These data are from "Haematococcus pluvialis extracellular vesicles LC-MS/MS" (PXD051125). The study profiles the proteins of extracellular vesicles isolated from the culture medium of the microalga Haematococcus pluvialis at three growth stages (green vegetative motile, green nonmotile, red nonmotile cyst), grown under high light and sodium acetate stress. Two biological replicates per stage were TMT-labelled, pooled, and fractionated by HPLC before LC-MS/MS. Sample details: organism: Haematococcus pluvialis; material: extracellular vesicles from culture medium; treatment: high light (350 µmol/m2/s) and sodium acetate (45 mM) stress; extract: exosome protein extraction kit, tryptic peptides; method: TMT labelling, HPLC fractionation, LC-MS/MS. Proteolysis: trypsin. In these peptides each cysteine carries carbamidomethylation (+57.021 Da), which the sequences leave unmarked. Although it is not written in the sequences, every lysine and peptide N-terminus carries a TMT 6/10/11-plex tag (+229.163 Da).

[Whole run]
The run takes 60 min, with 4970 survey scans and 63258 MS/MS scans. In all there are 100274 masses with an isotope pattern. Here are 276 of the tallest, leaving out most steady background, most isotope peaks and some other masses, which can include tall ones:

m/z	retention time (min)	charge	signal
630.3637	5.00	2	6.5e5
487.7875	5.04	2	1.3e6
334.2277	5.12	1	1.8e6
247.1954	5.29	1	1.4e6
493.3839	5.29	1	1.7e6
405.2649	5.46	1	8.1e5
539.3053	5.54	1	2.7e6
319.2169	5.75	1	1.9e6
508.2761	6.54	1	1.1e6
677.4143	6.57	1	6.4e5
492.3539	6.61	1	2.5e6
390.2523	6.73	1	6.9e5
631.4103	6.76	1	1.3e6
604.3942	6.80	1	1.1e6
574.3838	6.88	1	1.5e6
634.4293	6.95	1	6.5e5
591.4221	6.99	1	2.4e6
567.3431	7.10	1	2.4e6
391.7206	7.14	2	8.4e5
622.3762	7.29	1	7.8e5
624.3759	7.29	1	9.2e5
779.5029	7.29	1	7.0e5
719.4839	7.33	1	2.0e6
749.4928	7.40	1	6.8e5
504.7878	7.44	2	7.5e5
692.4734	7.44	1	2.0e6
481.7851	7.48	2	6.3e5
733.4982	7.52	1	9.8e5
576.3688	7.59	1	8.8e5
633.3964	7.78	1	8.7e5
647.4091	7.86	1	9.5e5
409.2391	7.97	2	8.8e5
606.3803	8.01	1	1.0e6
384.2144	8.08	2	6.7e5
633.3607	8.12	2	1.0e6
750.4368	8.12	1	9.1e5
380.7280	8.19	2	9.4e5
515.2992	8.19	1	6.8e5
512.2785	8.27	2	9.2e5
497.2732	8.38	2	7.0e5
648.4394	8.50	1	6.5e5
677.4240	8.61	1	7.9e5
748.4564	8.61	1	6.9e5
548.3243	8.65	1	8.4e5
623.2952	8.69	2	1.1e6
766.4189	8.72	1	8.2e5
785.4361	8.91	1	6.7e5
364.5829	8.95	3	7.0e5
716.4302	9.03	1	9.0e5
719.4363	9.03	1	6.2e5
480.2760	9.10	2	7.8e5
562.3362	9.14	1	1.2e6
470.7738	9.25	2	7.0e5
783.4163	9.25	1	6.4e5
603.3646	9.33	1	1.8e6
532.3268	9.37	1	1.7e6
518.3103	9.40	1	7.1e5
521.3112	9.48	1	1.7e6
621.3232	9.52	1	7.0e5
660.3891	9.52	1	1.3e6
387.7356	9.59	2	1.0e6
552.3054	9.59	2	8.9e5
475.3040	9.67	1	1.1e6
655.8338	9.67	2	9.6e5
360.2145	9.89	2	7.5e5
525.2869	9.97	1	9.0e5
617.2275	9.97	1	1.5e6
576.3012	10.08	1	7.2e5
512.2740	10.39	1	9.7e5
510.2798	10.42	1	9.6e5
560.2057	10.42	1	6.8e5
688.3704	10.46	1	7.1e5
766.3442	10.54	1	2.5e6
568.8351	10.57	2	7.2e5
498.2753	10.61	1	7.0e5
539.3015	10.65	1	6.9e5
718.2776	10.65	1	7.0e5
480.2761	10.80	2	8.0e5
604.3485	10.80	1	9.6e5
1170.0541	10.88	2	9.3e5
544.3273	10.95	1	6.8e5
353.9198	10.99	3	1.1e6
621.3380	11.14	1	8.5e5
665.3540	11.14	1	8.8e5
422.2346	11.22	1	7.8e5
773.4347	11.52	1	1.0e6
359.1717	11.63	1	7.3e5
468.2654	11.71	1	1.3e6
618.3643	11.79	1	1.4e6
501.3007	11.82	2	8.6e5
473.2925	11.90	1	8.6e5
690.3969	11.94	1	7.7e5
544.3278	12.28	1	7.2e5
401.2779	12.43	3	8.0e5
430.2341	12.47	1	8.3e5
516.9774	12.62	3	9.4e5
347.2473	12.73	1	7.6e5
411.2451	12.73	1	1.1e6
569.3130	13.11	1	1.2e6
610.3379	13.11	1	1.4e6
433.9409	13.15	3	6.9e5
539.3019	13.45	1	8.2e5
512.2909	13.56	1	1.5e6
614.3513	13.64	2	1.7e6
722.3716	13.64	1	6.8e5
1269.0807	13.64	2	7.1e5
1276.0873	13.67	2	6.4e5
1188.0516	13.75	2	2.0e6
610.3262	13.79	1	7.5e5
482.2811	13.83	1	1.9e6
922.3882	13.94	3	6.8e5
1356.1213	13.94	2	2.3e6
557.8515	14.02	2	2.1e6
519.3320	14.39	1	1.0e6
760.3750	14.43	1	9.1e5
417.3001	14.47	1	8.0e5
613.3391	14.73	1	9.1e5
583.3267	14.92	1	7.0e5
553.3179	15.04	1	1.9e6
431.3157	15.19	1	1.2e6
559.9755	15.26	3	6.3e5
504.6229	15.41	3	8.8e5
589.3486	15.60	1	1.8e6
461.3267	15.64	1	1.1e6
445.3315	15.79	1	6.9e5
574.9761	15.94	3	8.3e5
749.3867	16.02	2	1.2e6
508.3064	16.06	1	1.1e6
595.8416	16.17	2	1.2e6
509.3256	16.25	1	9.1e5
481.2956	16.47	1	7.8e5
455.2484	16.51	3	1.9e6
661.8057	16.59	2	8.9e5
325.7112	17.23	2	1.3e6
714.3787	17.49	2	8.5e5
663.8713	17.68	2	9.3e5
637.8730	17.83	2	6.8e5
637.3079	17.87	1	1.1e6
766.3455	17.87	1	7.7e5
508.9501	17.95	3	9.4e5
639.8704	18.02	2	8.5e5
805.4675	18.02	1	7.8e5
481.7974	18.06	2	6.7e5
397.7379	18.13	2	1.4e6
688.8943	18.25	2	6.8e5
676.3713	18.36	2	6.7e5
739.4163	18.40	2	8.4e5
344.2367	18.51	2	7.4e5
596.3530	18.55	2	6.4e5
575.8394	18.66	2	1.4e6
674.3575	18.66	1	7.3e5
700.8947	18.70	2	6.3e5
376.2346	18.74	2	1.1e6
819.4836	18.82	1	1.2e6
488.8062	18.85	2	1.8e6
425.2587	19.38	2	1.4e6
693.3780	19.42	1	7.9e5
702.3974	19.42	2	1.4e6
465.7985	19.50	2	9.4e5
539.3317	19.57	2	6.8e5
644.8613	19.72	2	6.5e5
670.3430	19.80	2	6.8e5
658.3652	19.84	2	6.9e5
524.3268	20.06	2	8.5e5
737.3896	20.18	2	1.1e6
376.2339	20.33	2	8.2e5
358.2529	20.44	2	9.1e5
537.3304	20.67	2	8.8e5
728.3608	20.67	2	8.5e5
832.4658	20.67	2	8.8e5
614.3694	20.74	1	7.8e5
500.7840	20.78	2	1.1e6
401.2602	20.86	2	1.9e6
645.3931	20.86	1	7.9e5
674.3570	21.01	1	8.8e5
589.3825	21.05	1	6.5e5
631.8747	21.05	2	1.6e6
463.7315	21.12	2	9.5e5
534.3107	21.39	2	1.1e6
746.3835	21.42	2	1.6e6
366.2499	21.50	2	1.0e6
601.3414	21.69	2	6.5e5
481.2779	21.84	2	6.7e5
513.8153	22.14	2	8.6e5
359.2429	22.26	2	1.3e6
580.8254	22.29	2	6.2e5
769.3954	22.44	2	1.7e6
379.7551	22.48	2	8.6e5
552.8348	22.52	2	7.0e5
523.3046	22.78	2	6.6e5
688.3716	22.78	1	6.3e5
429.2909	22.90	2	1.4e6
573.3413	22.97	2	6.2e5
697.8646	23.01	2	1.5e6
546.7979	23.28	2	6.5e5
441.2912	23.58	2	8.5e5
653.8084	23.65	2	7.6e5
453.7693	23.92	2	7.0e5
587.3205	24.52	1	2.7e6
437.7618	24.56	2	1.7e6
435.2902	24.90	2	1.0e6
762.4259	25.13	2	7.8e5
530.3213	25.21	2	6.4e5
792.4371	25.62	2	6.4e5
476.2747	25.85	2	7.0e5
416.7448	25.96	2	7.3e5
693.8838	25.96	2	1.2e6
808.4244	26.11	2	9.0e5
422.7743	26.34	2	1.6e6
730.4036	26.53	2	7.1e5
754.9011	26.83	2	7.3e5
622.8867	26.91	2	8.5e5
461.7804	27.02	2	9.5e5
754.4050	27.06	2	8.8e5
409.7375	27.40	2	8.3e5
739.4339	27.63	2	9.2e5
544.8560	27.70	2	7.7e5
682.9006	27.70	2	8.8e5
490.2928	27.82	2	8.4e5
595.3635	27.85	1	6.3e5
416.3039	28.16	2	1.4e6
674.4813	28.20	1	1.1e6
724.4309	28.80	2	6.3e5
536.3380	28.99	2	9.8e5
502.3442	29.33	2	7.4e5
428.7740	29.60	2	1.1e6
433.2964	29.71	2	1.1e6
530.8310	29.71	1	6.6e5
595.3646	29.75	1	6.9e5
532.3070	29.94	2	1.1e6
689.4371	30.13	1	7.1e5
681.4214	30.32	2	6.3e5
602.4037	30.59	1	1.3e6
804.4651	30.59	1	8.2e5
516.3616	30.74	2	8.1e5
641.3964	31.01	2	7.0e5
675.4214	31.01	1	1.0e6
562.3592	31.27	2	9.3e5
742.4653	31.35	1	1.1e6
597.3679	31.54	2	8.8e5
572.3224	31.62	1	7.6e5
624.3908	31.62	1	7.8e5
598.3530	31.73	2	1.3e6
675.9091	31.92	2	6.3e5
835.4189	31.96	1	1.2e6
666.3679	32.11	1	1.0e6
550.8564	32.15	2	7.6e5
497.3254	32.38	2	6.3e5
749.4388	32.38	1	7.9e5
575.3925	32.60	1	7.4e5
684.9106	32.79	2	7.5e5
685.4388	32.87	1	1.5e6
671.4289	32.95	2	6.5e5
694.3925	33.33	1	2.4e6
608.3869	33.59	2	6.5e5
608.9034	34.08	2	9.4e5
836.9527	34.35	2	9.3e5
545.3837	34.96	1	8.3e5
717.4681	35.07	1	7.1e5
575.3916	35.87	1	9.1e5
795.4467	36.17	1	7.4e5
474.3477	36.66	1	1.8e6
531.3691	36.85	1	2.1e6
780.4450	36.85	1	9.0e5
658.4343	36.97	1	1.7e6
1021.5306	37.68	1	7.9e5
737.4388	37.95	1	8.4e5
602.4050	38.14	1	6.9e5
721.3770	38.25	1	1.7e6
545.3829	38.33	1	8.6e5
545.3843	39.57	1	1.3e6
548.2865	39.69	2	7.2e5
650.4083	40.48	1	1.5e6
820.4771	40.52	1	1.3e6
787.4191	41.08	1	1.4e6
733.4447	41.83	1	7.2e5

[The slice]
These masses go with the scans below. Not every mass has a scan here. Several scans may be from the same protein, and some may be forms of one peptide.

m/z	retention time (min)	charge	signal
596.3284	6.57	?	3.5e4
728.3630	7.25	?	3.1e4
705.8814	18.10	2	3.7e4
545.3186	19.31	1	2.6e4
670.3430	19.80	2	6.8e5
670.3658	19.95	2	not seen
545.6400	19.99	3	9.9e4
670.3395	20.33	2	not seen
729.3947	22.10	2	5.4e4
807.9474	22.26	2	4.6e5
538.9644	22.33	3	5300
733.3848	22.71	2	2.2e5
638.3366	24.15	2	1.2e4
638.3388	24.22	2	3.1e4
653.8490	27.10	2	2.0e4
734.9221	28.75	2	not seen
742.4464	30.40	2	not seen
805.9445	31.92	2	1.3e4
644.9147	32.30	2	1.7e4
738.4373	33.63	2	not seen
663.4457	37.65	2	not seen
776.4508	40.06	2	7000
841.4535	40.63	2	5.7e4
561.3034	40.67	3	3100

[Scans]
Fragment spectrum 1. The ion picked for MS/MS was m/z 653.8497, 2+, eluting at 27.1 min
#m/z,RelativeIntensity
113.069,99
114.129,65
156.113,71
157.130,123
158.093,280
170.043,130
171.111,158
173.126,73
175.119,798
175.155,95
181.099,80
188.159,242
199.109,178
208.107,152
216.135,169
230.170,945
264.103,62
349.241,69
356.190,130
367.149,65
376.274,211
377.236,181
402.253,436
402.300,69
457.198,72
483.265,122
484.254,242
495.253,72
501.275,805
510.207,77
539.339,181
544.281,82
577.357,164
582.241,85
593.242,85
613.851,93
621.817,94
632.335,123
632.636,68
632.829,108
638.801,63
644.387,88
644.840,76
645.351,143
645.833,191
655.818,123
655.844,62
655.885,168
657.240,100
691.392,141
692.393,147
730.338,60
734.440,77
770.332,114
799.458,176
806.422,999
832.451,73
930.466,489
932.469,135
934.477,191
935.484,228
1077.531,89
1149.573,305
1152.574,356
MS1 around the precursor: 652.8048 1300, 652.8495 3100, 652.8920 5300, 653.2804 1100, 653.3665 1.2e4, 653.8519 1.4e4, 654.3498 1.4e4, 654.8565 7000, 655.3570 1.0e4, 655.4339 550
Rank 1: FSLNDQPTR
ID confidence: 0.98
Alternatives: nothing close
Source protein: Plasma membrane ATPase (HaLaN_20182, A0A699ZWQ4, Haematococcus lacustris)
Peak annotations: 175.119 [y1]; 501.275 [y4]; 730.338 [y6]; 930.466 [y8]; 377.236 [b1]; 577.357 [b3]; 691.392 [b4]; 806.422 [b5]; 934.477 [b6]; 158.093 [y1-NH3]; 356.190 [y3-NH3]; 483.265 [y4-H2O]; 484.254 [y4-NH3]; 349.241 [a1]; 644.840 [precursor-H2O^2+]; 230.170 [whole tag]

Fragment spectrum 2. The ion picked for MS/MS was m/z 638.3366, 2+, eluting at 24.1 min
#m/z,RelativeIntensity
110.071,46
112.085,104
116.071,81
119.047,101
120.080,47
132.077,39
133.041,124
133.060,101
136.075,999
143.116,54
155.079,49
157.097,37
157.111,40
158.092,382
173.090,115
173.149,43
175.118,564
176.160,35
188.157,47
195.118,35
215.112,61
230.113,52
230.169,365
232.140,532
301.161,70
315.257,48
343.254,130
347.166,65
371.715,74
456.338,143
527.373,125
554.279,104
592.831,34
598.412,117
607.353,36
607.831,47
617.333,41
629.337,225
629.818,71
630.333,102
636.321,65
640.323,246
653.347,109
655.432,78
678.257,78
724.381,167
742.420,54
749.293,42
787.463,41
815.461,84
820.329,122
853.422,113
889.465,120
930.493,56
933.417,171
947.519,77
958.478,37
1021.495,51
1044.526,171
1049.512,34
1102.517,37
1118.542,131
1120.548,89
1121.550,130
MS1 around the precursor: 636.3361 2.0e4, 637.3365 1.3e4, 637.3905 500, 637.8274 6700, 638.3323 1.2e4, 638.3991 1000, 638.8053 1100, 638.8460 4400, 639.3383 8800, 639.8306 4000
Rank 1: LLAAGCNN(deam)GR
ID confidence: 0.99
Alternatives: nothing close
Source protein: WD_REPEATS_REGION domain-containing protein (HaLaN_20534, A0A699ZPB8, Haematococcus lacustris)
Peak annotations: 175.118 [y1]; 232.140 [y2]; 347.166 [y3]; 678.257 [y6]; 749.293 [y7]; 820.329 [y8]; 933.417 [y9]; 343.254 [b1]; 456.338 [b2]; 527.373 [b3]; 598.412 [b4]; 655.432 [b5]; 815.461 [b6]; 1044.526 [b8]; 158.092 [y1-NH3]; 215.112 [y2-NH3]; 315.257 [a1]; 787.463 [a6]; 629.337 [precursor-H2O^2+]; 629.818 [precursor-NH3^2+]; 112.085 [imm(R-NH3)]; 230.169 [whole tag]

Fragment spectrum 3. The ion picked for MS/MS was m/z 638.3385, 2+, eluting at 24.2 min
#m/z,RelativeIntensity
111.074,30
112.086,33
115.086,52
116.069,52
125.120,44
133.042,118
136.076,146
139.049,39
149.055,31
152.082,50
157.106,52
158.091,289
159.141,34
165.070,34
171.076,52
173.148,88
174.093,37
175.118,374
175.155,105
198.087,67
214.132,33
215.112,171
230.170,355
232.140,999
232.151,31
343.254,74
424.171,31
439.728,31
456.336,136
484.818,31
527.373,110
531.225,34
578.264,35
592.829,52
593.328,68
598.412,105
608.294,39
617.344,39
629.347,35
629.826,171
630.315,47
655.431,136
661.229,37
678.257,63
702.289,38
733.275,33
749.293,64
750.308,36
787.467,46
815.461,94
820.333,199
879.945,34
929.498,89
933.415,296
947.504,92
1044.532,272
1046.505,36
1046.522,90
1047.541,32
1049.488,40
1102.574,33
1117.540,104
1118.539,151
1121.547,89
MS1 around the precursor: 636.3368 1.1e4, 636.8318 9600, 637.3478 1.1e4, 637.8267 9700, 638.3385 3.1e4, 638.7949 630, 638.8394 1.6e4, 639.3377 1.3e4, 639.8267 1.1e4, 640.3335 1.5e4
The same precursor as scan 2 and at about the same time. Recurring here: scan 2's b6, b8, y1, y2, y6, y7, y8 and y9.
Rank 1: LLAAGCNN(deam)GR
ID confidence: 0.99
Alternatives: nothing close
Source protein: WD_REPEATS_REGION domain-containing protein (HaLaN_20534, A0A699ZPB8, Haematococcus lacustris)
Peak annotations: 175.118 [y1]; 232.140 [y2]; 678.257 [y6]; 749.293 [y7]; 820.333 [y8]; 933.415 [y9]; 343.254 [b1]; 456.336 [b2]; 527.373 [b3]; 598.412 [b4]; 655.431 [b5]; 815.461 [b6]; 929.498 [b7]; 1044.532 [b8]; 158.091 [y1-NH3]; 215.112 [y2-NH3]; 661.229 [y6-NH3]; 787.467 [a6]; 629.826 [precursor-NH3^2+]; 112.086 [imm(R-NH3)]; 133.042 [imm(C(cam))]; 230.170 [whole tag]

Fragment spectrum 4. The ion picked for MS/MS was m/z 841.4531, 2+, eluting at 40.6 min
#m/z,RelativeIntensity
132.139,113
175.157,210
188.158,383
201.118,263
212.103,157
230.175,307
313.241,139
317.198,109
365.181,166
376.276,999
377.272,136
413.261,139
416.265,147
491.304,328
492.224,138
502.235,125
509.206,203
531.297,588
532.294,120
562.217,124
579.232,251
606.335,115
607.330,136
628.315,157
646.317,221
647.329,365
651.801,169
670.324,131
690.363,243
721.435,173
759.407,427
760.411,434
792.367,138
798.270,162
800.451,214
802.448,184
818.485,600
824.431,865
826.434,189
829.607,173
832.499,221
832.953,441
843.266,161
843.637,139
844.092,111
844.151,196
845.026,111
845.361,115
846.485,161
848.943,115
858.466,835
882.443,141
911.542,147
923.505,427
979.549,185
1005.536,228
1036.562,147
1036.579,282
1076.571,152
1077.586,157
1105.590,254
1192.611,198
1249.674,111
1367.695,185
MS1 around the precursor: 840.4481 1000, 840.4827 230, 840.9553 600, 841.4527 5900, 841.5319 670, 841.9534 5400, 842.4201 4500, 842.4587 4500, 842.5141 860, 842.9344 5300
Rank 1: SVDDIVFADDK
ID confidence: 0.99
Alternatives: nothing close
Source protein: protein disulfide-isomerase (HaLaN_25898, A0A699ZX91, Haematococcus lacustris)
Peak annotations: 376.276 [y1]; 491.304 [y2]; 606.335 [y3]; 824.431 [y5]; 923.505 [y6]; 1036.579 [y7]; 317.198 [b1]; 416.265 [b2]; 531.297 [b3]; 646.317 [b4]; 759.407 [b5]; 858.466 [b6]; 1005.536 [b7]; 1076.571 [b8]; 628.315 [b4-H2O]; 832.953 [precursor-NH3^2+]

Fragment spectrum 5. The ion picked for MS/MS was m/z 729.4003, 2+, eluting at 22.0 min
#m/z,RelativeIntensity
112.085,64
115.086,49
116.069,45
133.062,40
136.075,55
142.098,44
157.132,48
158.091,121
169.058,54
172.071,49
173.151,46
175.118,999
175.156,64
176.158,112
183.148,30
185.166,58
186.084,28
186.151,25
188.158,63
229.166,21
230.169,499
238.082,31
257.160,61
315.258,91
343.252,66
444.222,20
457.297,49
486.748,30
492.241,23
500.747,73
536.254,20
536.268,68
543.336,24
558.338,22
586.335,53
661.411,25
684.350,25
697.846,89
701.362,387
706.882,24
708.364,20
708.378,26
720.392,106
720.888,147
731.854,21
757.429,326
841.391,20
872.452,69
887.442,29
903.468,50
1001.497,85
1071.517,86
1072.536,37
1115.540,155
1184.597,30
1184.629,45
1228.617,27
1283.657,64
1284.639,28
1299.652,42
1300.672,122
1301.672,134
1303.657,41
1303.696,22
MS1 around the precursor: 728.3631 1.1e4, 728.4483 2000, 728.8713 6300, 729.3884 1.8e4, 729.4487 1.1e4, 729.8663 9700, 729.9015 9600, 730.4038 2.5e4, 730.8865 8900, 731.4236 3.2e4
Rank 1: INEDQGNAIVR
ID confidence: 0.99
Alternatives: nothing close
Source protein: Selenocysteine-specific elongation factor (HaLaN_00621, A0A699Y7D3, Haematococcus lacustris)
Peak annotations: 175.118 [y1]; 757.429 [y7]; 872.452 [y8]; 1001.497 [y9]; 1115.540 [y10]; 343.252 [b1]; 457.297 [b2]; 586.335 [b3]; 701.362 [b4]; 1071.517 [b8]; 1184.597 [b9]; 1283.657 [b10]; 158.091 [y1-NH3]; 257.160 [y2-NH3]; 492.241 [y9-H2O^2+]; 315.258 [a1]; 558.338 [a3]; 720.392 [precursor-H2O^2+]; 720.888 [precursor-NH3^2+]; 172.071 [GN internal]; 112.085 [imm(R-NH3)]; 230.169 [whole tag]

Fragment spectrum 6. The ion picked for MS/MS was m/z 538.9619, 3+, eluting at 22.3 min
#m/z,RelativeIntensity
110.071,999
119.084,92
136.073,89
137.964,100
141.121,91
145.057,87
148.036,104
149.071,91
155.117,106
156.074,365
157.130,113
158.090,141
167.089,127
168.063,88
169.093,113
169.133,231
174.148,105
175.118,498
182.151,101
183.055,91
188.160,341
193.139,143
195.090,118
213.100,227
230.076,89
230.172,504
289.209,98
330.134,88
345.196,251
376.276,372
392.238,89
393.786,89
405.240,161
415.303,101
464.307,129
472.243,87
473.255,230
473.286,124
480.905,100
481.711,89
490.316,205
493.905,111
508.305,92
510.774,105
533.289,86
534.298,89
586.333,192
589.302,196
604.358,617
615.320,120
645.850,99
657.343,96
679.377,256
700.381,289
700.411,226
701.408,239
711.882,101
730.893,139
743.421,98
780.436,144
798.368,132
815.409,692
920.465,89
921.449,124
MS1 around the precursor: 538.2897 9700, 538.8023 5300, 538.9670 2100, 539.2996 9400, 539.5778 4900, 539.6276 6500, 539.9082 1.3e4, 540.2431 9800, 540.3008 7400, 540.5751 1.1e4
Rank 1: DQLNDPVNNK
ID confidence: 0.99
Alternatives: nothing close
Source protein: Plasma membrane ATPase (HaLaN_20182, A0A699ZWQ4, Haematococcus lacustris)
Peak annotations: 376.276 [y1]; 490.316 [y2]; 604.358 [y3]; 345.196 [b1]; 473.255 [b2]; 586.333 [b3]; 700.381 [b4]; 815.409 [b5]; 473.286 [y2-NH3]; 798.368 [b5-NH3]; 533.289 [precursor-NH3^3+]; 230.172 [whole tag]

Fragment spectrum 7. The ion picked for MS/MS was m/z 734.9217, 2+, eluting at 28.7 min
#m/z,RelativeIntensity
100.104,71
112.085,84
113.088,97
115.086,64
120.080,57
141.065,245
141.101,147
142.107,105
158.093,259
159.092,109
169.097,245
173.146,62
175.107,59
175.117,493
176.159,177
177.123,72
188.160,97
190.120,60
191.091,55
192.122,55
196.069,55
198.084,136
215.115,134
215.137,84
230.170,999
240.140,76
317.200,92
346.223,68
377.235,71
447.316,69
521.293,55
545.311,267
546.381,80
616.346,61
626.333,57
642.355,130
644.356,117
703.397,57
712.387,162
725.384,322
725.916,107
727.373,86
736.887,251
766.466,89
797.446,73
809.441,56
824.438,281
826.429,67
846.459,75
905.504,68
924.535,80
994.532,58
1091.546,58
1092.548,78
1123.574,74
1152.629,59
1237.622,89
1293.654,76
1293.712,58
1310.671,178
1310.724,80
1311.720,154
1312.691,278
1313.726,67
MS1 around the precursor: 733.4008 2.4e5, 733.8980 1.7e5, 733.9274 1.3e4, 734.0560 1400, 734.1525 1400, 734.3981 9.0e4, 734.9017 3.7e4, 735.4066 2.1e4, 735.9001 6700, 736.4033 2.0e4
Rank 1: SLDASGYVAK
ID confidence: 0.90
Alternatives: nothing close
Source protein: beta-ketoacyl-[acyl-carrier-protein] synthase I (HaLaN_14083, A0A699Z792, Haematococcus lacustris)
Peak annotations: 447.316 [y2]; 546.381 [y3]; 766.466 [y5]; 924.535 [y7]; 1152.629 [y9]; 317.200 [b1]; 545.311 [b3]; 616.346 [b4]; 725.916 [precursor-H2O^2+]; 230.170 [whole tag]

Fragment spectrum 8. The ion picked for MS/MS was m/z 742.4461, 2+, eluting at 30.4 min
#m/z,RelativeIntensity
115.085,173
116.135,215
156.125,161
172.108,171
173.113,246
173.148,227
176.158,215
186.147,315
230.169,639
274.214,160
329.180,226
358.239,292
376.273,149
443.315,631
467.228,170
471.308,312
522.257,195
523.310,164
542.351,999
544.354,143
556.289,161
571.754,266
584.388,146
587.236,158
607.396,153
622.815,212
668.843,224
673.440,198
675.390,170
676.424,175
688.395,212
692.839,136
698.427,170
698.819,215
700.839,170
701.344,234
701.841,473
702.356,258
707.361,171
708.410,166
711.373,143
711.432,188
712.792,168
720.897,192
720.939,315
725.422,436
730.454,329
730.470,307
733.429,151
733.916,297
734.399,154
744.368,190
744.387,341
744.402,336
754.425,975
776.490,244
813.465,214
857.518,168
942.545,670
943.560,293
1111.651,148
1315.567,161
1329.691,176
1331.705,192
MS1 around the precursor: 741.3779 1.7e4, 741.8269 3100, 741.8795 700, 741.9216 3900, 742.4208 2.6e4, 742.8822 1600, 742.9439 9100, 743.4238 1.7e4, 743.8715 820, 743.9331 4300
Rank 1: AGLAPDGPSIK
ID confidence: 0.98
Alternatives: nothing close
Source protein: beta-ketoacyl-[acyl-carrier-protein] synthase I (HaLaN_14083, A0A699Z792, Haematococcus lacustris)
Peak annotations: 376.273 [y1]; 673.440 [y4]; 730.470 [y5]; 942.545 [y7]; 471.308 [b3]; 542.351 [b4]; 754.425 [b6]; 443.315 [a3]; 733.429 [precursor-H2O^2+]; 733.916 [precursor-NH3^2+]; 230.169 [whole tag]

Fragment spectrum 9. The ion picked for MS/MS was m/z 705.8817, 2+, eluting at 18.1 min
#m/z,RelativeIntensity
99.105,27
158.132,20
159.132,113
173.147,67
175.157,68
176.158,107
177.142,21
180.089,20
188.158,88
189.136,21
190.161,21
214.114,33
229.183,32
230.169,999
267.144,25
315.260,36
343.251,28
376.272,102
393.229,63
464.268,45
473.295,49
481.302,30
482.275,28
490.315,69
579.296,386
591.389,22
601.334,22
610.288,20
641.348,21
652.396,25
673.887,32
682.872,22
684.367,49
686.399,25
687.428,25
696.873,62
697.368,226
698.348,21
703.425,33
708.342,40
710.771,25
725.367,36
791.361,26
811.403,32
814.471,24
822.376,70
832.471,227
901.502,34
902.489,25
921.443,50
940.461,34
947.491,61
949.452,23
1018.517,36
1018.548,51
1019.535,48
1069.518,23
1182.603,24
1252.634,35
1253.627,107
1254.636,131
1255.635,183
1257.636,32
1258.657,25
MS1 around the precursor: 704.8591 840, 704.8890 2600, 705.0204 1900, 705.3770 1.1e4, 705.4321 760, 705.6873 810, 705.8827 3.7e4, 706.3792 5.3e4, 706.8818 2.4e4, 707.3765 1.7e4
Rank 1: YAN(deam)ENVNK
ID confidence: 0.99
Alternatives: nothing close
Source protein: GTP-binding protein YPTC1 (HaLaN_01048, A0A699YAQ7, Haematococcus lacustris)
Peak annotations: 376.272 [y1]; 490.315 [y2]; 703.425 [y4]; 832.471 [y5]; 947.491 [y6]; 1018.517 [y7]; 393.229 [b1]; 464.268 [b2]; 579.296 [b3]; 708.342 [b4]; 822.376 [b5]; 921.443 [b6]; 473.295 [y2-NH3]; 686.399 [y4-NH3]; 696.873 [precursor-H2O^2+]; 697.368 [precursor-NH3^2+]; 230.169 [whole tag]

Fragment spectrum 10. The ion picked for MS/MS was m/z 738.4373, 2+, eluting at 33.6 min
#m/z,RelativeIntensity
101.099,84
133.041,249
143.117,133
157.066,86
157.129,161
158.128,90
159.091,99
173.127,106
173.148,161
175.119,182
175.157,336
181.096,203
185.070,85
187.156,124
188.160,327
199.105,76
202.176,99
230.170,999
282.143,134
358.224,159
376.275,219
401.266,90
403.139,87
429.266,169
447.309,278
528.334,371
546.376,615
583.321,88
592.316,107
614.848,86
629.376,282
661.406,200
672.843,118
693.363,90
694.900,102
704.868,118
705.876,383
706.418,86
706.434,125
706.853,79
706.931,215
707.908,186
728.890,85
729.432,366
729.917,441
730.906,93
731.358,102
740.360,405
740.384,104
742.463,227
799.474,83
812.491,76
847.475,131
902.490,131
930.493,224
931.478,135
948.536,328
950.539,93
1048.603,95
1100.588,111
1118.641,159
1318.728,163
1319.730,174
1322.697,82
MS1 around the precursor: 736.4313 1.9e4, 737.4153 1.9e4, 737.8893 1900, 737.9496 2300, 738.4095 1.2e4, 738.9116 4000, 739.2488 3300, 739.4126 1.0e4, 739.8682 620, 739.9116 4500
Rank 1: QAVTWDVAK
ID confidence: 0.99
Alternatives: nothing close
Source protein: Uncharacterized protein (HaLaN_25621, A0A6A0A4J4, Haematococcus lacustris)
Peak annotations: 376.275 [y1]; 447.309 [y2]; 546.376 [y3]; 661.406 [y4]; 847.475 [y5]; 948.536 [y6]; 1118.641 [y8]; 358.224 [b1]; 429.266 [b2]; 528.334 [b3]; 629.376 [b4]; 930.493 [b6]; 1100.588 [b8]; 401.266 [a2]; 902.490 [a6]; 729.432 [precursor-H2O^2+]; 729.917 [precursor-NH3^2+]; 159.091 [imm(W)]; 230.170 [whole tag]

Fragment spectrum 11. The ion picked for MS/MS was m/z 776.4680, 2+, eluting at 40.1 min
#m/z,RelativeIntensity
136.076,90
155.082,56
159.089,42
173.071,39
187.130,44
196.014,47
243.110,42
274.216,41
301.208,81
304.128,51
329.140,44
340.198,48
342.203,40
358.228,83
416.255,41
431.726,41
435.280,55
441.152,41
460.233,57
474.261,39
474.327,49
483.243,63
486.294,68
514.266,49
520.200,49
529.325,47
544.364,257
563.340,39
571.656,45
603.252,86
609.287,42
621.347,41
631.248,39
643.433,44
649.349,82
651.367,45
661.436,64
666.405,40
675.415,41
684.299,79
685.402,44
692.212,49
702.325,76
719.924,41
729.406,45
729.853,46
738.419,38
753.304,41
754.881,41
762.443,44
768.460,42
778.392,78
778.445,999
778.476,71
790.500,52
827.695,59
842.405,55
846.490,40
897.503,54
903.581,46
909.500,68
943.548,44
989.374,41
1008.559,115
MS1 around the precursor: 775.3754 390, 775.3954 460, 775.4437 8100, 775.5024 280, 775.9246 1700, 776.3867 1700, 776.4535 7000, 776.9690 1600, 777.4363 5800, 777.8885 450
Rank 1: QQYLFVPAK
ID confidence: 0.99
Alternatives: nothing close
Source protein: Putative ATP-dependent RNA helicase (HaLaN_30134, A0A6A0AFU6, Haematococcus lacustris)
Peak annotations: 544.364 [y3]; 643.433 [y4]; 790.500 [y5]; 903.581 [y6]; 358.228 [b1]; 649.349 [b3]; 909.500 [b5]; 1008.559 [b6]; 621.347 [a3]; 136.076 [imm(Y)]

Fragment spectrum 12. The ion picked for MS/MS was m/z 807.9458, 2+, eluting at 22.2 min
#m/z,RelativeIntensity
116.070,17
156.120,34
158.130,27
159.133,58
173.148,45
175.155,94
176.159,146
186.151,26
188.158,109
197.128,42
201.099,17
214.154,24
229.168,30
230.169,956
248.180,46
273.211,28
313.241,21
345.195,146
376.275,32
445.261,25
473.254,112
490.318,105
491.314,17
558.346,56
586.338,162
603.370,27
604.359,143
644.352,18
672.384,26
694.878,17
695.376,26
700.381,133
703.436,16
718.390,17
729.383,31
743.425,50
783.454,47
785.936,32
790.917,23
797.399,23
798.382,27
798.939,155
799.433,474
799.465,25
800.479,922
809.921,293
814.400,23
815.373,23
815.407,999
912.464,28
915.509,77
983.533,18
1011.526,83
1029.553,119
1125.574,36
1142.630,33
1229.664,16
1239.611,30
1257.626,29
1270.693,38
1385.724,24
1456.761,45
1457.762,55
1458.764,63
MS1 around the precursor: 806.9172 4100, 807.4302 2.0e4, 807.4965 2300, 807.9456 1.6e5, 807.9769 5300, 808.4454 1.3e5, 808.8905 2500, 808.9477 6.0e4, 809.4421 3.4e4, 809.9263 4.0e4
Same neutral mass as scan 6, in a different charge state and at about the same time. The peaks in common include scan 6's b1, b2, b3, b4, b5, y1, y2 and y3.
Rank 1: DQLNDPVNNK
ID confidence: 0.99
Alternatives: nothing close
Source protein: Plasma membrane ATPase (HaLaN_20182, A0A699ZWQ4, Haematococcus lacustris)
Peak annotations: 376.275 [y1]; 490.318 [y2]; 604.359 [y3]; 703.436 [y4]; 800.479 [y5]; 915.509 [y6]; 1029.553 [y7]; 1142.630 [y8]; 1270.693 [y9]; 345.195 [b1]; 473.254 [b2]; 586.338 [b3]; 700.381 [b4]; 815.407 [b5]; 912.464 [b6]; 1011.526 [b7]; 1125.574 [b8]; 1239.611 [b9]; 783.454 [y5-NH3]; 797.399 [b5-H2O]; 798.382 [b5-NH3]; 445.261 [a2]; 558.346 [a3]; 672.384 [a4]; 983.533 [a7]; 798.939 [precursor-H2O^2+]; 799.433 [precursor-NH3^2+]; 197.128 [PV internal]; 230.169 [whole tag]

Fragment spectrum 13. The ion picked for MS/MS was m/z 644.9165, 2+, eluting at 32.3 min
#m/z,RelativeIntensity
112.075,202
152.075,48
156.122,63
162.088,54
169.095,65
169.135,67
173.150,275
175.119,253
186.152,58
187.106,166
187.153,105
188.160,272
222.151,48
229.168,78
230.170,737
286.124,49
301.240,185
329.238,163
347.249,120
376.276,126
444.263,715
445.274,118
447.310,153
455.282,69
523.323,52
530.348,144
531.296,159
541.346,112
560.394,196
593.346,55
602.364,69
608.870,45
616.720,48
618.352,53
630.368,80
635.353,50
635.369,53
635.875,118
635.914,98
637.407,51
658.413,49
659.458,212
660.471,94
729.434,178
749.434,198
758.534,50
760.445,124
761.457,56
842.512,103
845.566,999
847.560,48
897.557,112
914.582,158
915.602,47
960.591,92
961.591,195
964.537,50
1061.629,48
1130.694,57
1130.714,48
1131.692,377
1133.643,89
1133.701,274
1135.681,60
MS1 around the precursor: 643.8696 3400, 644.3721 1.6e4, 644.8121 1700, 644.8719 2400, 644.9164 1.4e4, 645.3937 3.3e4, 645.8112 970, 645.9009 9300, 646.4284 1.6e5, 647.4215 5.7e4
Rank 1: VN(deam)SVVIAK
ID confidence: 0.99
Alternatives: nothing close
Source protein: protein disulfide-isomerase (HaLaN_25898, A0A699ZX91, Haematococcus lacustris)
Peak annotations: 376.276 [y1]; 447.310 [y2]; 560.394 [y3]; 659.458 [y4]; 758.534 [y5]; 845.566 [y6]; 960.591 [y7]; 329.238 [b1]; 444.263 [b2]; 531.296 [b3]; 630.368 [b4]; 729.434 [b5]; 842.512 [b6]; 301.240 [a1]; 635.914 [precursor-H2O^2+]; 230.170 [whole tag]

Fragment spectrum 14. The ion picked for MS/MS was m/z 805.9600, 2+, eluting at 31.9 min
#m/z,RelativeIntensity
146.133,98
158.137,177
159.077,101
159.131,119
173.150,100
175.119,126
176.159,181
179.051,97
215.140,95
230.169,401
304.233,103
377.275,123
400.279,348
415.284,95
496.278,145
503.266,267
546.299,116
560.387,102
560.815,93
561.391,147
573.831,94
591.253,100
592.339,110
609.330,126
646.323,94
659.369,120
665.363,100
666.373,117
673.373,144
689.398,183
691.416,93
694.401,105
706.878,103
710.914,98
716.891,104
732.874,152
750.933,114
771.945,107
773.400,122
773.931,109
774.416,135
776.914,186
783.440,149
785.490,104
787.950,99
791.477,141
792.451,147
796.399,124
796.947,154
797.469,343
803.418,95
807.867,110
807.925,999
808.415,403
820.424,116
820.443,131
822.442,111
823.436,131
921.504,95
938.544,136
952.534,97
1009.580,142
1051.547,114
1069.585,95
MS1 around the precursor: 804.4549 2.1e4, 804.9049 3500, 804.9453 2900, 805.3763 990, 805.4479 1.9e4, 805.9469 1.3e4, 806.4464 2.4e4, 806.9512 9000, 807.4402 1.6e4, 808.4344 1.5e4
Rank 1: TGDVAFSGSAIK
ID confidence: 0.70
Alternatives: nothing close
Source protein: Plasma membrane ATPase (HaLaN_20182, A0A699ZWQ4, Haematococcus lacustris), if the peptide is right
Peak annotations: 560.387 [y3]; 791.477 [y6]; 938.544 [y7]; 1009.580 [y8]; 503.266 [b3]; 673.373 [b5]; 820.443 [b6]; 921.504 [y7-NH3]; 796.947 [precursor-H2O^2+]; 230.169 [whole tag]

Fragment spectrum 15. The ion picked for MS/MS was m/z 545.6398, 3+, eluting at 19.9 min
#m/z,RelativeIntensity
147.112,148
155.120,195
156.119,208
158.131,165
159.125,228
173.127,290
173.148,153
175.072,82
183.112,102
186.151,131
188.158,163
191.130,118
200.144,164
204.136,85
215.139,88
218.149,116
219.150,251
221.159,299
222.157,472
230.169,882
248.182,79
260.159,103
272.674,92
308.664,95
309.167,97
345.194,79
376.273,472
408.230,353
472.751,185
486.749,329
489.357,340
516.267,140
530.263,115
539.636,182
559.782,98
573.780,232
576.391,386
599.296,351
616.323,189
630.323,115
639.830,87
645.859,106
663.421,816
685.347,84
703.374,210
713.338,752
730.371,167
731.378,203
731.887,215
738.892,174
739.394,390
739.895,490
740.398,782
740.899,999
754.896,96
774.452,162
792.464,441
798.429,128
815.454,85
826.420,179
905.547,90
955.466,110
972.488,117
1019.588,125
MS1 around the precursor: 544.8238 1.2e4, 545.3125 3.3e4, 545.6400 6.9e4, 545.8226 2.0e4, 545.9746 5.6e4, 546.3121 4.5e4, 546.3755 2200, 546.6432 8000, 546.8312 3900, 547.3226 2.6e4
Rank 1: DRDNIESSIK
ID confidence: 0.99
Alternatives: nothing close
Source protein: Uncharacterized protein (HaLaN_01461, A0A699YBQ0, Haematococcus lacustris)
Peak annotations: 376.273 [y1]; 489.357 [y2]; 576.391 [y3]; 663.421 [y4]; 792.464 [y5]; 905.547 [y6]; 1019.588 [y7]; 645.859 [y9^2+]; 345.194 [b1]; 616.323 [b3]; 308.664 [b3^2+]; 730.371 [b4]; 972.488 [b6]; 486.749 [b6^2+]; 530.263 [b7^2+]; 573.780 [b8^2+]; 630.323 [b9^2+]; 774.452 [y5-H2O]; 599.296 [b3-NH3]; 713.338 [b4-NH3]; 826.420 [b5-NH3]; 955.466 [b6-NH3]; 539.636 [precursor-H2O^3+]; 230.169 [whole tag]

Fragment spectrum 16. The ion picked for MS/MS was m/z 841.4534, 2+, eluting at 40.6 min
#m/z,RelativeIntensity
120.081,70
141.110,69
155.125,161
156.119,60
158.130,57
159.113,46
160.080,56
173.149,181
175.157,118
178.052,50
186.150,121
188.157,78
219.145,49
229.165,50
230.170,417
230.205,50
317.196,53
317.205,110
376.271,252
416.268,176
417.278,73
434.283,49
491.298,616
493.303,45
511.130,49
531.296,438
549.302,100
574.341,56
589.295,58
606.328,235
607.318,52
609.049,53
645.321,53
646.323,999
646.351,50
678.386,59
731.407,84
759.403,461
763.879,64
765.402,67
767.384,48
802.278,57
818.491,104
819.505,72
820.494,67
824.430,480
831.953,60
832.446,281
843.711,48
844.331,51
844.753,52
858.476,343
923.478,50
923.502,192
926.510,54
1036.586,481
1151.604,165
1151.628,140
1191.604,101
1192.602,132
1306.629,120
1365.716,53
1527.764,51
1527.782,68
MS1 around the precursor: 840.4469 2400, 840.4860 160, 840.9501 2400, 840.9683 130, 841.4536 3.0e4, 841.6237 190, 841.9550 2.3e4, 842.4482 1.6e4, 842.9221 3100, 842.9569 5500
Same precursor as scan 4 and at about the same time. Shared peaks include scan 4's b5, b6, y1, y2, y3, y5, y6 and y7.
Rank 1: SVDDIVFADDK
ID confidence: 0.99
Alternatives: nothing close
Source protein: protein disulfide-isomerase (HaLaN_25898, A0A699ZX91, Haematococcus lacustris)
Peak annotations: 376.271 [y1]; 491.298 [y2]; 606.328 [y3]; 824.430 [y5]; 923.502 [y6]; 1036.586 [y7]; 1151.604 [y8]; 1365.716 [y10]; 317.205 [b1]; 416.268 [b2]; 531.296 [b3]; 646.323 [b4]; 759.403 [b5]; 858.476 [b6]; 1191.604 [b9]; 1306.629 [b10]; 589.295 [y3-NH3]; 731.407 [a5]; 832.446 [precursor-H2O^2+]; 120.081 [imm(F)]; 230.170 [whole tag]; 1192.602 [b9 13C]

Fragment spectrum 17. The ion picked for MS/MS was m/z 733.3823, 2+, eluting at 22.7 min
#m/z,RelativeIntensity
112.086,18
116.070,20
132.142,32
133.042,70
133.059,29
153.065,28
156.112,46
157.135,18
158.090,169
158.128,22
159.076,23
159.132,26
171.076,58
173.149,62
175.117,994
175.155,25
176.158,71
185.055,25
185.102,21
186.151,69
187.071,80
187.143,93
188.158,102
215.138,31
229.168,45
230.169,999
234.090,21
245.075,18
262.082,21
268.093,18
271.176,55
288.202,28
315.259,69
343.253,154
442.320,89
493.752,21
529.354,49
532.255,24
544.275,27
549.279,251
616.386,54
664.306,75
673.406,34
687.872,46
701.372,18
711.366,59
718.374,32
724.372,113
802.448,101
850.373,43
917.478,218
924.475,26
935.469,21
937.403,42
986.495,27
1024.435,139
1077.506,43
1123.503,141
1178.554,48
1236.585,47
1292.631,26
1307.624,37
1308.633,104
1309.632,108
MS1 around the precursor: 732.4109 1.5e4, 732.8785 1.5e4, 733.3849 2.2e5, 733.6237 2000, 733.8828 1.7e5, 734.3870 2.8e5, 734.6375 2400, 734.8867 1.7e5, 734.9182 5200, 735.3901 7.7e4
Rank 1: IVSSGEDCTIR
ID confidence: 0.99
Alternatives: nothing close
Source protein: WD_REPEATS_REGION domain-containing protein (HaLaN_20534, A0A699ZPB8, Haematococcus lacustris)
Peak annotations: 175.117 [y1]; 288.202 [y2]; 549.279 [y4]; 664.306 [y5]; 850.373 [y7]; 937.403 [y8]; 1024.435 [y9]; 1123.503 [y10]; 343.253 [b1]; 442.320 [b2]; 529.354 [b3]; 616.386 [b4]; 673.406 [b5]; 802.448 [b6]; 917.478 [b7]; 1077.506 [b8]; 1178.554 [b9]; 158.090 [y1-NH3]; 271.176 [y2-NH3]; 532.255 [y4-NH3]; 315.259 [a1]; 724.372 [precursor-H2O^2+]; 159.076 [GE-CO internal]; 187.071 [GE internal]; 187.143 [TI-CO internal]; 215.138 [TI internal]; 245.075 [ED internal]; 112.086 [imm(R-NH3)]; 133.042 [imm(C(cam))]; 230.169 [whole tag]

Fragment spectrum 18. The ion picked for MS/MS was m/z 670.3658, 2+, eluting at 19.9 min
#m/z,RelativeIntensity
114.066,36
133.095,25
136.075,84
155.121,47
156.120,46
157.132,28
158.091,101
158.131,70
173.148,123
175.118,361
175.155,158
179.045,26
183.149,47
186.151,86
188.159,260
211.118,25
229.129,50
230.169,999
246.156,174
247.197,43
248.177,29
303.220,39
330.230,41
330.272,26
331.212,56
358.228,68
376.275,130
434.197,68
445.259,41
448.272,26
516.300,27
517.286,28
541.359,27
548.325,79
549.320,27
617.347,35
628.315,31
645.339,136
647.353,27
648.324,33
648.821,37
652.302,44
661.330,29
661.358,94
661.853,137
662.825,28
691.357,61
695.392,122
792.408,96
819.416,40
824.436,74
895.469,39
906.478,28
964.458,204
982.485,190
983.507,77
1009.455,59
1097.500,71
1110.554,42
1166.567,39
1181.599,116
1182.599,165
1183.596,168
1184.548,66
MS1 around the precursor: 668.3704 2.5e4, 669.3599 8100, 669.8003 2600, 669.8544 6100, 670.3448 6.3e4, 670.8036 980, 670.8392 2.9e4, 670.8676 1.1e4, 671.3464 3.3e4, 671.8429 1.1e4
Rank 1: QSAEFGDK
ID confidence: 0.85
Alternatives: nothing close
Source protein: Ubiquitin fusion degradation 1 (HaLaN_08500, A0A699Z0H9, Haematococcus lacustris)
Peak annotations: 376.275 [y1]; 548.325 [y3]; 695.392 [y4]; 824.436 [y5]; 895.469 [y6]; 358.228 [b1]; 445.259 [b2]; 516.300 [b3]; 645.339 [b4]; 792.408 [b5]; 964.458 [b7]; 628.315 [b4-NH3]; 330.230 [a1]; 617.347 [a4]; 661.358 [precursor-H2O^2+]; 661.853 [precursor-NH3^2+]; 230.169 [whole tag]

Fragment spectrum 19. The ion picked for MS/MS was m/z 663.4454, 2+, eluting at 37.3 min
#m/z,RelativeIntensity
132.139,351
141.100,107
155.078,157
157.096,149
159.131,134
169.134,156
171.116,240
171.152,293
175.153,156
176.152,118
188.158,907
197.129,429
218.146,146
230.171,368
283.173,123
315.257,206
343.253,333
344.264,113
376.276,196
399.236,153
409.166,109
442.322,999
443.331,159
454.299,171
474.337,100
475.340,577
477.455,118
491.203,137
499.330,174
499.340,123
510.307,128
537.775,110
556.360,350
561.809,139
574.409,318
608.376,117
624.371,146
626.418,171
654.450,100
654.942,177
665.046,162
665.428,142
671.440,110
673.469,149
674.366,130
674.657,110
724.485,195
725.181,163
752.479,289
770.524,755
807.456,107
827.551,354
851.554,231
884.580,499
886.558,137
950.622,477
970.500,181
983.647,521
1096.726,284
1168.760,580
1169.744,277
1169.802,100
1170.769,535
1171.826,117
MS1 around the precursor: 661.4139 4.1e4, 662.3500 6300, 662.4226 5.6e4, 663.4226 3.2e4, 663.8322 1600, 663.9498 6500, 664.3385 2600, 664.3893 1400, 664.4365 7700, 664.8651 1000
Rank 1: IVGGPVVVK
ID confidence: 0.99
Alternatives: nothing close
Source protein: WRKY domain-containing protein (HaLaN_25784, A0A6A0A0N0, Haematococcus lacustris)
Peak annotations: 376.276 [y1]; 475.340 [y2]; 574.409 [y3]; 673.469 [y4]; 770.524 [y5]; 827.551 [y6]; 884.580 [y7]; 983.647 [y8]; 343.253 [b1]; 442.322 [b2]; 499.340 [b3]; 556.360 [b4]; 752.479 [b6]; 851.554 [b7]; 950.622 [b8]; 315.257 [a1]; 724.485 [a6]; 654.450 [precursor-H2O^2+]; 654.942 [precursor-NH3^2+]; 157.096 [VG internal]; 169.134 [PV-CO internal]; 197.129 [PV internal]; 230.171 [whole tag]

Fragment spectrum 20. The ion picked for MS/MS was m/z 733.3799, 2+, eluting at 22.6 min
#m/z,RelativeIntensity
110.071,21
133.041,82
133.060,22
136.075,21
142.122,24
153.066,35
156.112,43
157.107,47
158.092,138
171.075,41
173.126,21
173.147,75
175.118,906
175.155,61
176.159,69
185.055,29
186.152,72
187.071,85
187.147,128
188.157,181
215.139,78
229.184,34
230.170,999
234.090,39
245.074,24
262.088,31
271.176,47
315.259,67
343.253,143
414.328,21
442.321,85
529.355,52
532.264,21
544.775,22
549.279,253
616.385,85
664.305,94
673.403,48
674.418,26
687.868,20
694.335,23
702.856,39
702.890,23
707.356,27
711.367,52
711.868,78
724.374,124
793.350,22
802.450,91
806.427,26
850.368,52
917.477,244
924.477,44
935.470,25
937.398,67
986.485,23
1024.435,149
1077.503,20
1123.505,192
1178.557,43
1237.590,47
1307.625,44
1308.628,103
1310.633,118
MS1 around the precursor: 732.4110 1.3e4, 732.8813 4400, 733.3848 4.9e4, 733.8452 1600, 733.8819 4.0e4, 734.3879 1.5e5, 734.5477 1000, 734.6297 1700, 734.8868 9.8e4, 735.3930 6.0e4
The same precursor as scan 17 and at about the same time. Shared peaks include scan 17's b9, y1, y4, y5, y7, y8, y9 and y10.
Rank 1: IVSSGEDCTIR
ID confidence: 0.99
Alternatives: nothing close
Source protein: WD_REPEATS_REGION domain-containing protein (HaLaN_20534, A0A699ZPB8, Haematococcus lacustris)
Peak annotations: 175.118 [y1]; 549.279 [y4]; 664.305 [y5]; 793.350 [y6]; 850.368 [y7]; 937.398 [y8]; 1024.435 [y9]; 1123.505 [y10]; 343.253 [b1]; 442.321 [b2]; 529.355 [b3]; 616.385 [b4]; 673.403 [b5]; 802.450 [b6]; 917.477 [b7]; 1077.503 [b8]; 1178.557 [b9]; 157.107 [y1-H2O]; 158.092 [y1-NH3]; 271.176 [y2-NH3]; 315.259 [a1]; 414.328 [a2]; 724.374 [precursor-H2O^2+]; 187.071 [GE internal]; 215.139 [TI internal]; 245.074 [ED internal]; 133.041 [imm(C(cam))]; 230.170 [whole tag]

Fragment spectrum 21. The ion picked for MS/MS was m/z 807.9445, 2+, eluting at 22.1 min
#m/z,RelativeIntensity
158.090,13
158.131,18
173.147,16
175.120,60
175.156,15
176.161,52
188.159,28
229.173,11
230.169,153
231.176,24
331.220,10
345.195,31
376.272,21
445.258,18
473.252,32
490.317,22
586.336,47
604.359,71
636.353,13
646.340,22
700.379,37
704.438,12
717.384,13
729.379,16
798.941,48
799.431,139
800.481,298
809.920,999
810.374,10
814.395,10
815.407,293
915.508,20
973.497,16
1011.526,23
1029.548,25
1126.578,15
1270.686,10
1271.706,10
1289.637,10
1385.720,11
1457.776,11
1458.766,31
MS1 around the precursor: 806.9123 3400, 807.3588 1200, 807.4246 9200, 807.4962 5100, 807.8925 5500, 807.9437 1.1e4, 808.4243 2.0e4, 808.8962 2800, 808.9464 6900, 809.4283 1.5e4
Same precursor as scan 12 and at about the same time. The peaks in common include that scan's b7, y1, y2, y3, y5, y6, y7 and y9.
Rank 1: DQLNDPVNNK
ID confidence: 0.99
Alternatives: nothing close
Source protein: Plasma membrane ATPase (HaLaN_20182, A0A699ZWQ4, Haematococcus lacustris)
Peak annotations: 376.272 [y1]; 490.317 [y2]; 604.359 [y3]; 800.481 [y5]; 915.508 [y6]; 1029.548 [y7]; 1270.686 [y9]; 345.195 [b1]; 473.252 [b2]; 586.336 [b3]; 700.379 [b4]; 815.407 [b5]; 1011.526 [b7]; 445.258 [a2]; 798.941 [precursor-H2O^2+]; 799.431 [precursor-NH3^2+]; 230.169 [whole tag]

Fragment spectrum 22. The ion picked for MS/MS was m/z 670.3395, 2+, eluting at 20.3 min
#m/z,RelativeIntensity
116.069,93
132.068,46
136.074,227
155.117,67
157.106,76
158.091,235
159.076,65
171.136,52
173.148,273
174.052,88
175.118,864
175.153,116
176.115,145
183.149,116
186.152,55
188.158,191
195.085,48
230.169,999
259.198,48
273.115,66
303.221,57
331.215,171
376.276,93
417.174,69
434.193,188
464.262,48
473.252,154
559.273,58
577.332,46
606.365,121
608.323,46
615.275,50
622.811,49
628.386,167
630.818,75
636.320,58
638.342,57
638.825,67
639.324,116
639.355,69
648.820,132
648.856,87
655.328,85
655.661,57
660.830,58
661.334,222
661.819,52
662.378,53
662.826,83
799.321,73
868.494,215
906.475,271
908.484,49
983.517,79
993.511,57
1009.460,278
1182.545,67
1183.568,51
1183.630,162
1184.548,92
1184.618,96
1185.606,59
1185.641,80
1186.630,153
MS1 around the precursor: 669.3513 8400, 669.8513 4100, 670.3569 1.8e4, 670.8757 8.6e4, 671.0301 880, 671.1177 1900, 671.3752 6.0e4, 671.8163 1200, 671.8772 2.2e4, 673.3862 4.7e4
Rank 1: TPISYDSGDR
ID confidence: 0.98
Alternatives: nothing close
Source protein: protein disulfide-isomerase (HaLaN_25898, A0A699ZX91, Haematococcus lacustris)
Peak annotations: 175.118 [y1]; 434.193 [y4]; 799.321 [y7]; 1009.460 [y9]; 331.215 [b1]; 628.386 [b4]; 906.475 [b6]; 993.511 [b7]; 158.091 [y1-NH3]; 273.115 [y2-NH3]; 417.174 [y4-NH3]; 303.221 [a1]; 661.334 [precursor-H2O^2+]; 661.819 [precursor-NH3^2+]; 136.074 [imm(Y)]; 230.169 [whole tag]

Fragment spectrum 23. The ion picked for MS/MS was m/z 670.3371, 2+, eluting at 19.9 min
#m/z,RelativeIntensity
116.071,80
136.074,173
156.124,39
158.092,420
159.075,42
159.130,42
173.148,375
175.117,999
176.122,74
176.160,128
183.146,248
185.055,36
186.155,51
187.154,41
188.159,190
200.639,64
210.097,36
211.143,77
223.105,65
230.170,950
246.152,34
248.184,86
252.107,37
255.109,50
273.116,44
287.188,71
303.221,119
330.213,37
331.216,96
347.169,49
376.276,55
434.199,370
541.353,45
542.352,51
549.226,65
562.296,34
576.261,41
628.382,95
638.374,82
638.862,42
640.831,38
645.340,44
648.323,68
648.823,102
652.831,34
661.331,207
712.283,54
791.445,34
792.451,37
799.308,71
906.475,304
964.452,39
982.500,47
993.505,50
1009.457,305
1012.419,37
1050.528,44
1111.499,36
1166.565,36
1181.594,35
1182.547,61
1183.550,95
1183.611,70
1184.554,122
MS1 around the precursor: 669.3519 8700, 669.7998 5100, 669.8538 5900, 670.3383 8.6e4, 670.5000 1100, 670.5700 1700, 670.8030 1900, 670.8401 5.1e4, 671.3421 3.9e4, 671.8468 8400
The same precursor as scan 22 and at about the same time. Shared peaks include scan 22's b1, b4, b6, b7, y1, y4, y7 and y9.
Rank 1: TPISYDSGDR
ID confidence: 0.99
Alternatives: nothing close
Source protein: protein disulfide-isomerase (HaLaN_25898, A0A699ZX91, Haematococcus lacustris)
Peak annotations: 175.117 [y1]; 347.169 [y3]; 434.199 [y4]; 549.226 [y5]; 712.283 [y6]; 799.308 [y7]; 1009.457 [y9]; 331.216 [b1]; 541.353 [b3]; 628.382 [b4]; 791.445 [b5]; 906.475 [b6]; 993.505 [b7]; 1050.528 [b8]; 158.092 [y1-NH3]; 273.116 [y2-NH3]; 303.221 [a1]; 661.331 [precursor-H2O^2+]; 211.143 [PI internal]; 576.261 [PISYD internal]; 136.074 [imm(Y)]; 230.170 [whole tag]; 176.122 [y1 13C]

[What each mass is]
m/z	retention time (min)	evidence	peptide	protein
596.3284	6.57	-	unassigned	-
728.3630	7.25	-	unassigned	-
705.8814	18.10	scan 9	YAN(deam)ENVNK	GTP-binding protein YPTC1 (A0A699YAQ7)
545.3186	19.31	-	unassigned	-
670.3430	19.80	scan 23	TPISYDSGDR	protein disulfide-isomerase (A0A699ZX91)
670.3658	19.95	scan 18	QSAEFGDK	Ubiquitin fusion degradation 1 (A0A699Z0H9)
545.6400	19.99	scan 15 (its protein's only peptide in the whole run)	DRDNIESSIK	Uncharacterized protein (A0A699YBQ0) (rests on one peptide)
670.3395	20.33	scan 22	TPISYDSGDR	protein disulfide-isomerase (A0A699ZX91)
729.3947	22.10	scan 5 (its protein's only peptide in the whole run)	INEDQGNAIVR	Selenocysteine-specific elongation factor (A0A699Y7D3) (rests on one peptide)
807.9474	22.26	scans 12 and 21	DQLNDPVNNK	Plasma membrane ATPase (A0A699ZWQ4)
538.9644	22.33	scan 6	DQLNDPVNNK	Plasma membrane ATPase (A0A699ZWQ4)
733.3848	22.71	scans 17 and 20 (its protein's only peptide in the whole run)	IVSSGEDCTIR	WD_REPEATS_REGION domain-containing protein (A0A699ZPB8) (rests on one peptide)
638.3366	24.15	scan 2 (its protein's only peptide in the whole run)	LLAAGCNN(deam)GR	WD_REPEATS_REGION domain-containing protein (A0A699ZPB8) (rests on one peptide)
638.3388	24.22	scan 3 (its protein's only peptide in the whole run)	LLAAGCNN(deam)GR	WD_REPEATS_REGION domain-containing protein (A0A699ZPB8) (rests on one peptide)
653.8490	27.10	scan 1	FSLNDQPTR	Plasma membrane ATPase (A0A699ZWQ4)
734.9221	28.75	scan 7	SLDASGYVAK	beta-ketoacyl-[acyl-carrier-protein] synthase I (A0A699Z792)
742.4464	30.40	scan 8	AGLAPDGPSIK	beta-ketoacyl-[acyl-carrier-protein] synthase I (A0A699Z792)
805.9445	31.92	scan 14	TGDVAFSGSAIK (uncertain)	Plasma membrane ATPase (A0A699ZWQ4), if the peptide is right
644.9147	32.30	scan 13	VN(deam)SVVIAK	protein disulfide-isomerase (A0A699ZX91)
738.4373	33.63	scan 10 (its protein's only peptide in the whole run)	QAVTWDVAK	Uncharacterized protein (A0A6A0A4J4) (rests on one peptide)
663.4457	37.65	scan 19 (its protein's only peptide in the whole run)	IVGGPVVVK	WRKY domain-containing protein (A0A6A0A0N0) (rests on one peptide)
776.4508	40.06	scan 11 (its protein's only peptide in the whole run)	QQYLFVPAK	Putative ATP-dependent RNA helicase (A0A6A0AFU6) (rests on one peptide)
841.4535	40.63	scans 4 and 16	SVDDIVFADDK	protein disulfide-isomerase (A0A699ZX91)
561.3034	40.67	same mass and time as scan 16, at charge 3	SVDDIVFADDK	protein disulfide-isomerase (A0A699ZX91)

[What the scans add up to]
- Scans 1, 6, 12 and 21: 2 peptides of Plasma membrane ATPase (HaLaN_20182, A0A699ZWQ4, Haematococcus lacustris). These scans cover residues 372-381 and 709-717 of its 1041 residues. Scan 14 may belong here too.
- Scans 2, 3, 17 and 20: 2 peptides of WD_REPEATS_REGION domain-containing protein (HaLaN_20534, A0A699ZPB8, Haematococcus lacustris). These scans cover residues 339-349 and 424-433 of its 1248 residues.
- Scans 4, 13, 16, 22 and 23: 3 peptides of protein disulfide-isomerase (HaLaN_25898, A0A699ZX91, Haematococcus lacustris). These scans cover residues 321-331, 362-369 and 397-406 of its 438 residues.
- Scans 7 and 8: 2 peptides of beta-ketoacyl-[acyl-carrier-protein] synthase I (HaLaN_14083, A0A699Z792, Haematococcus lacustris). These scans cover residues 46-55 and 79-89 of its 366 residues.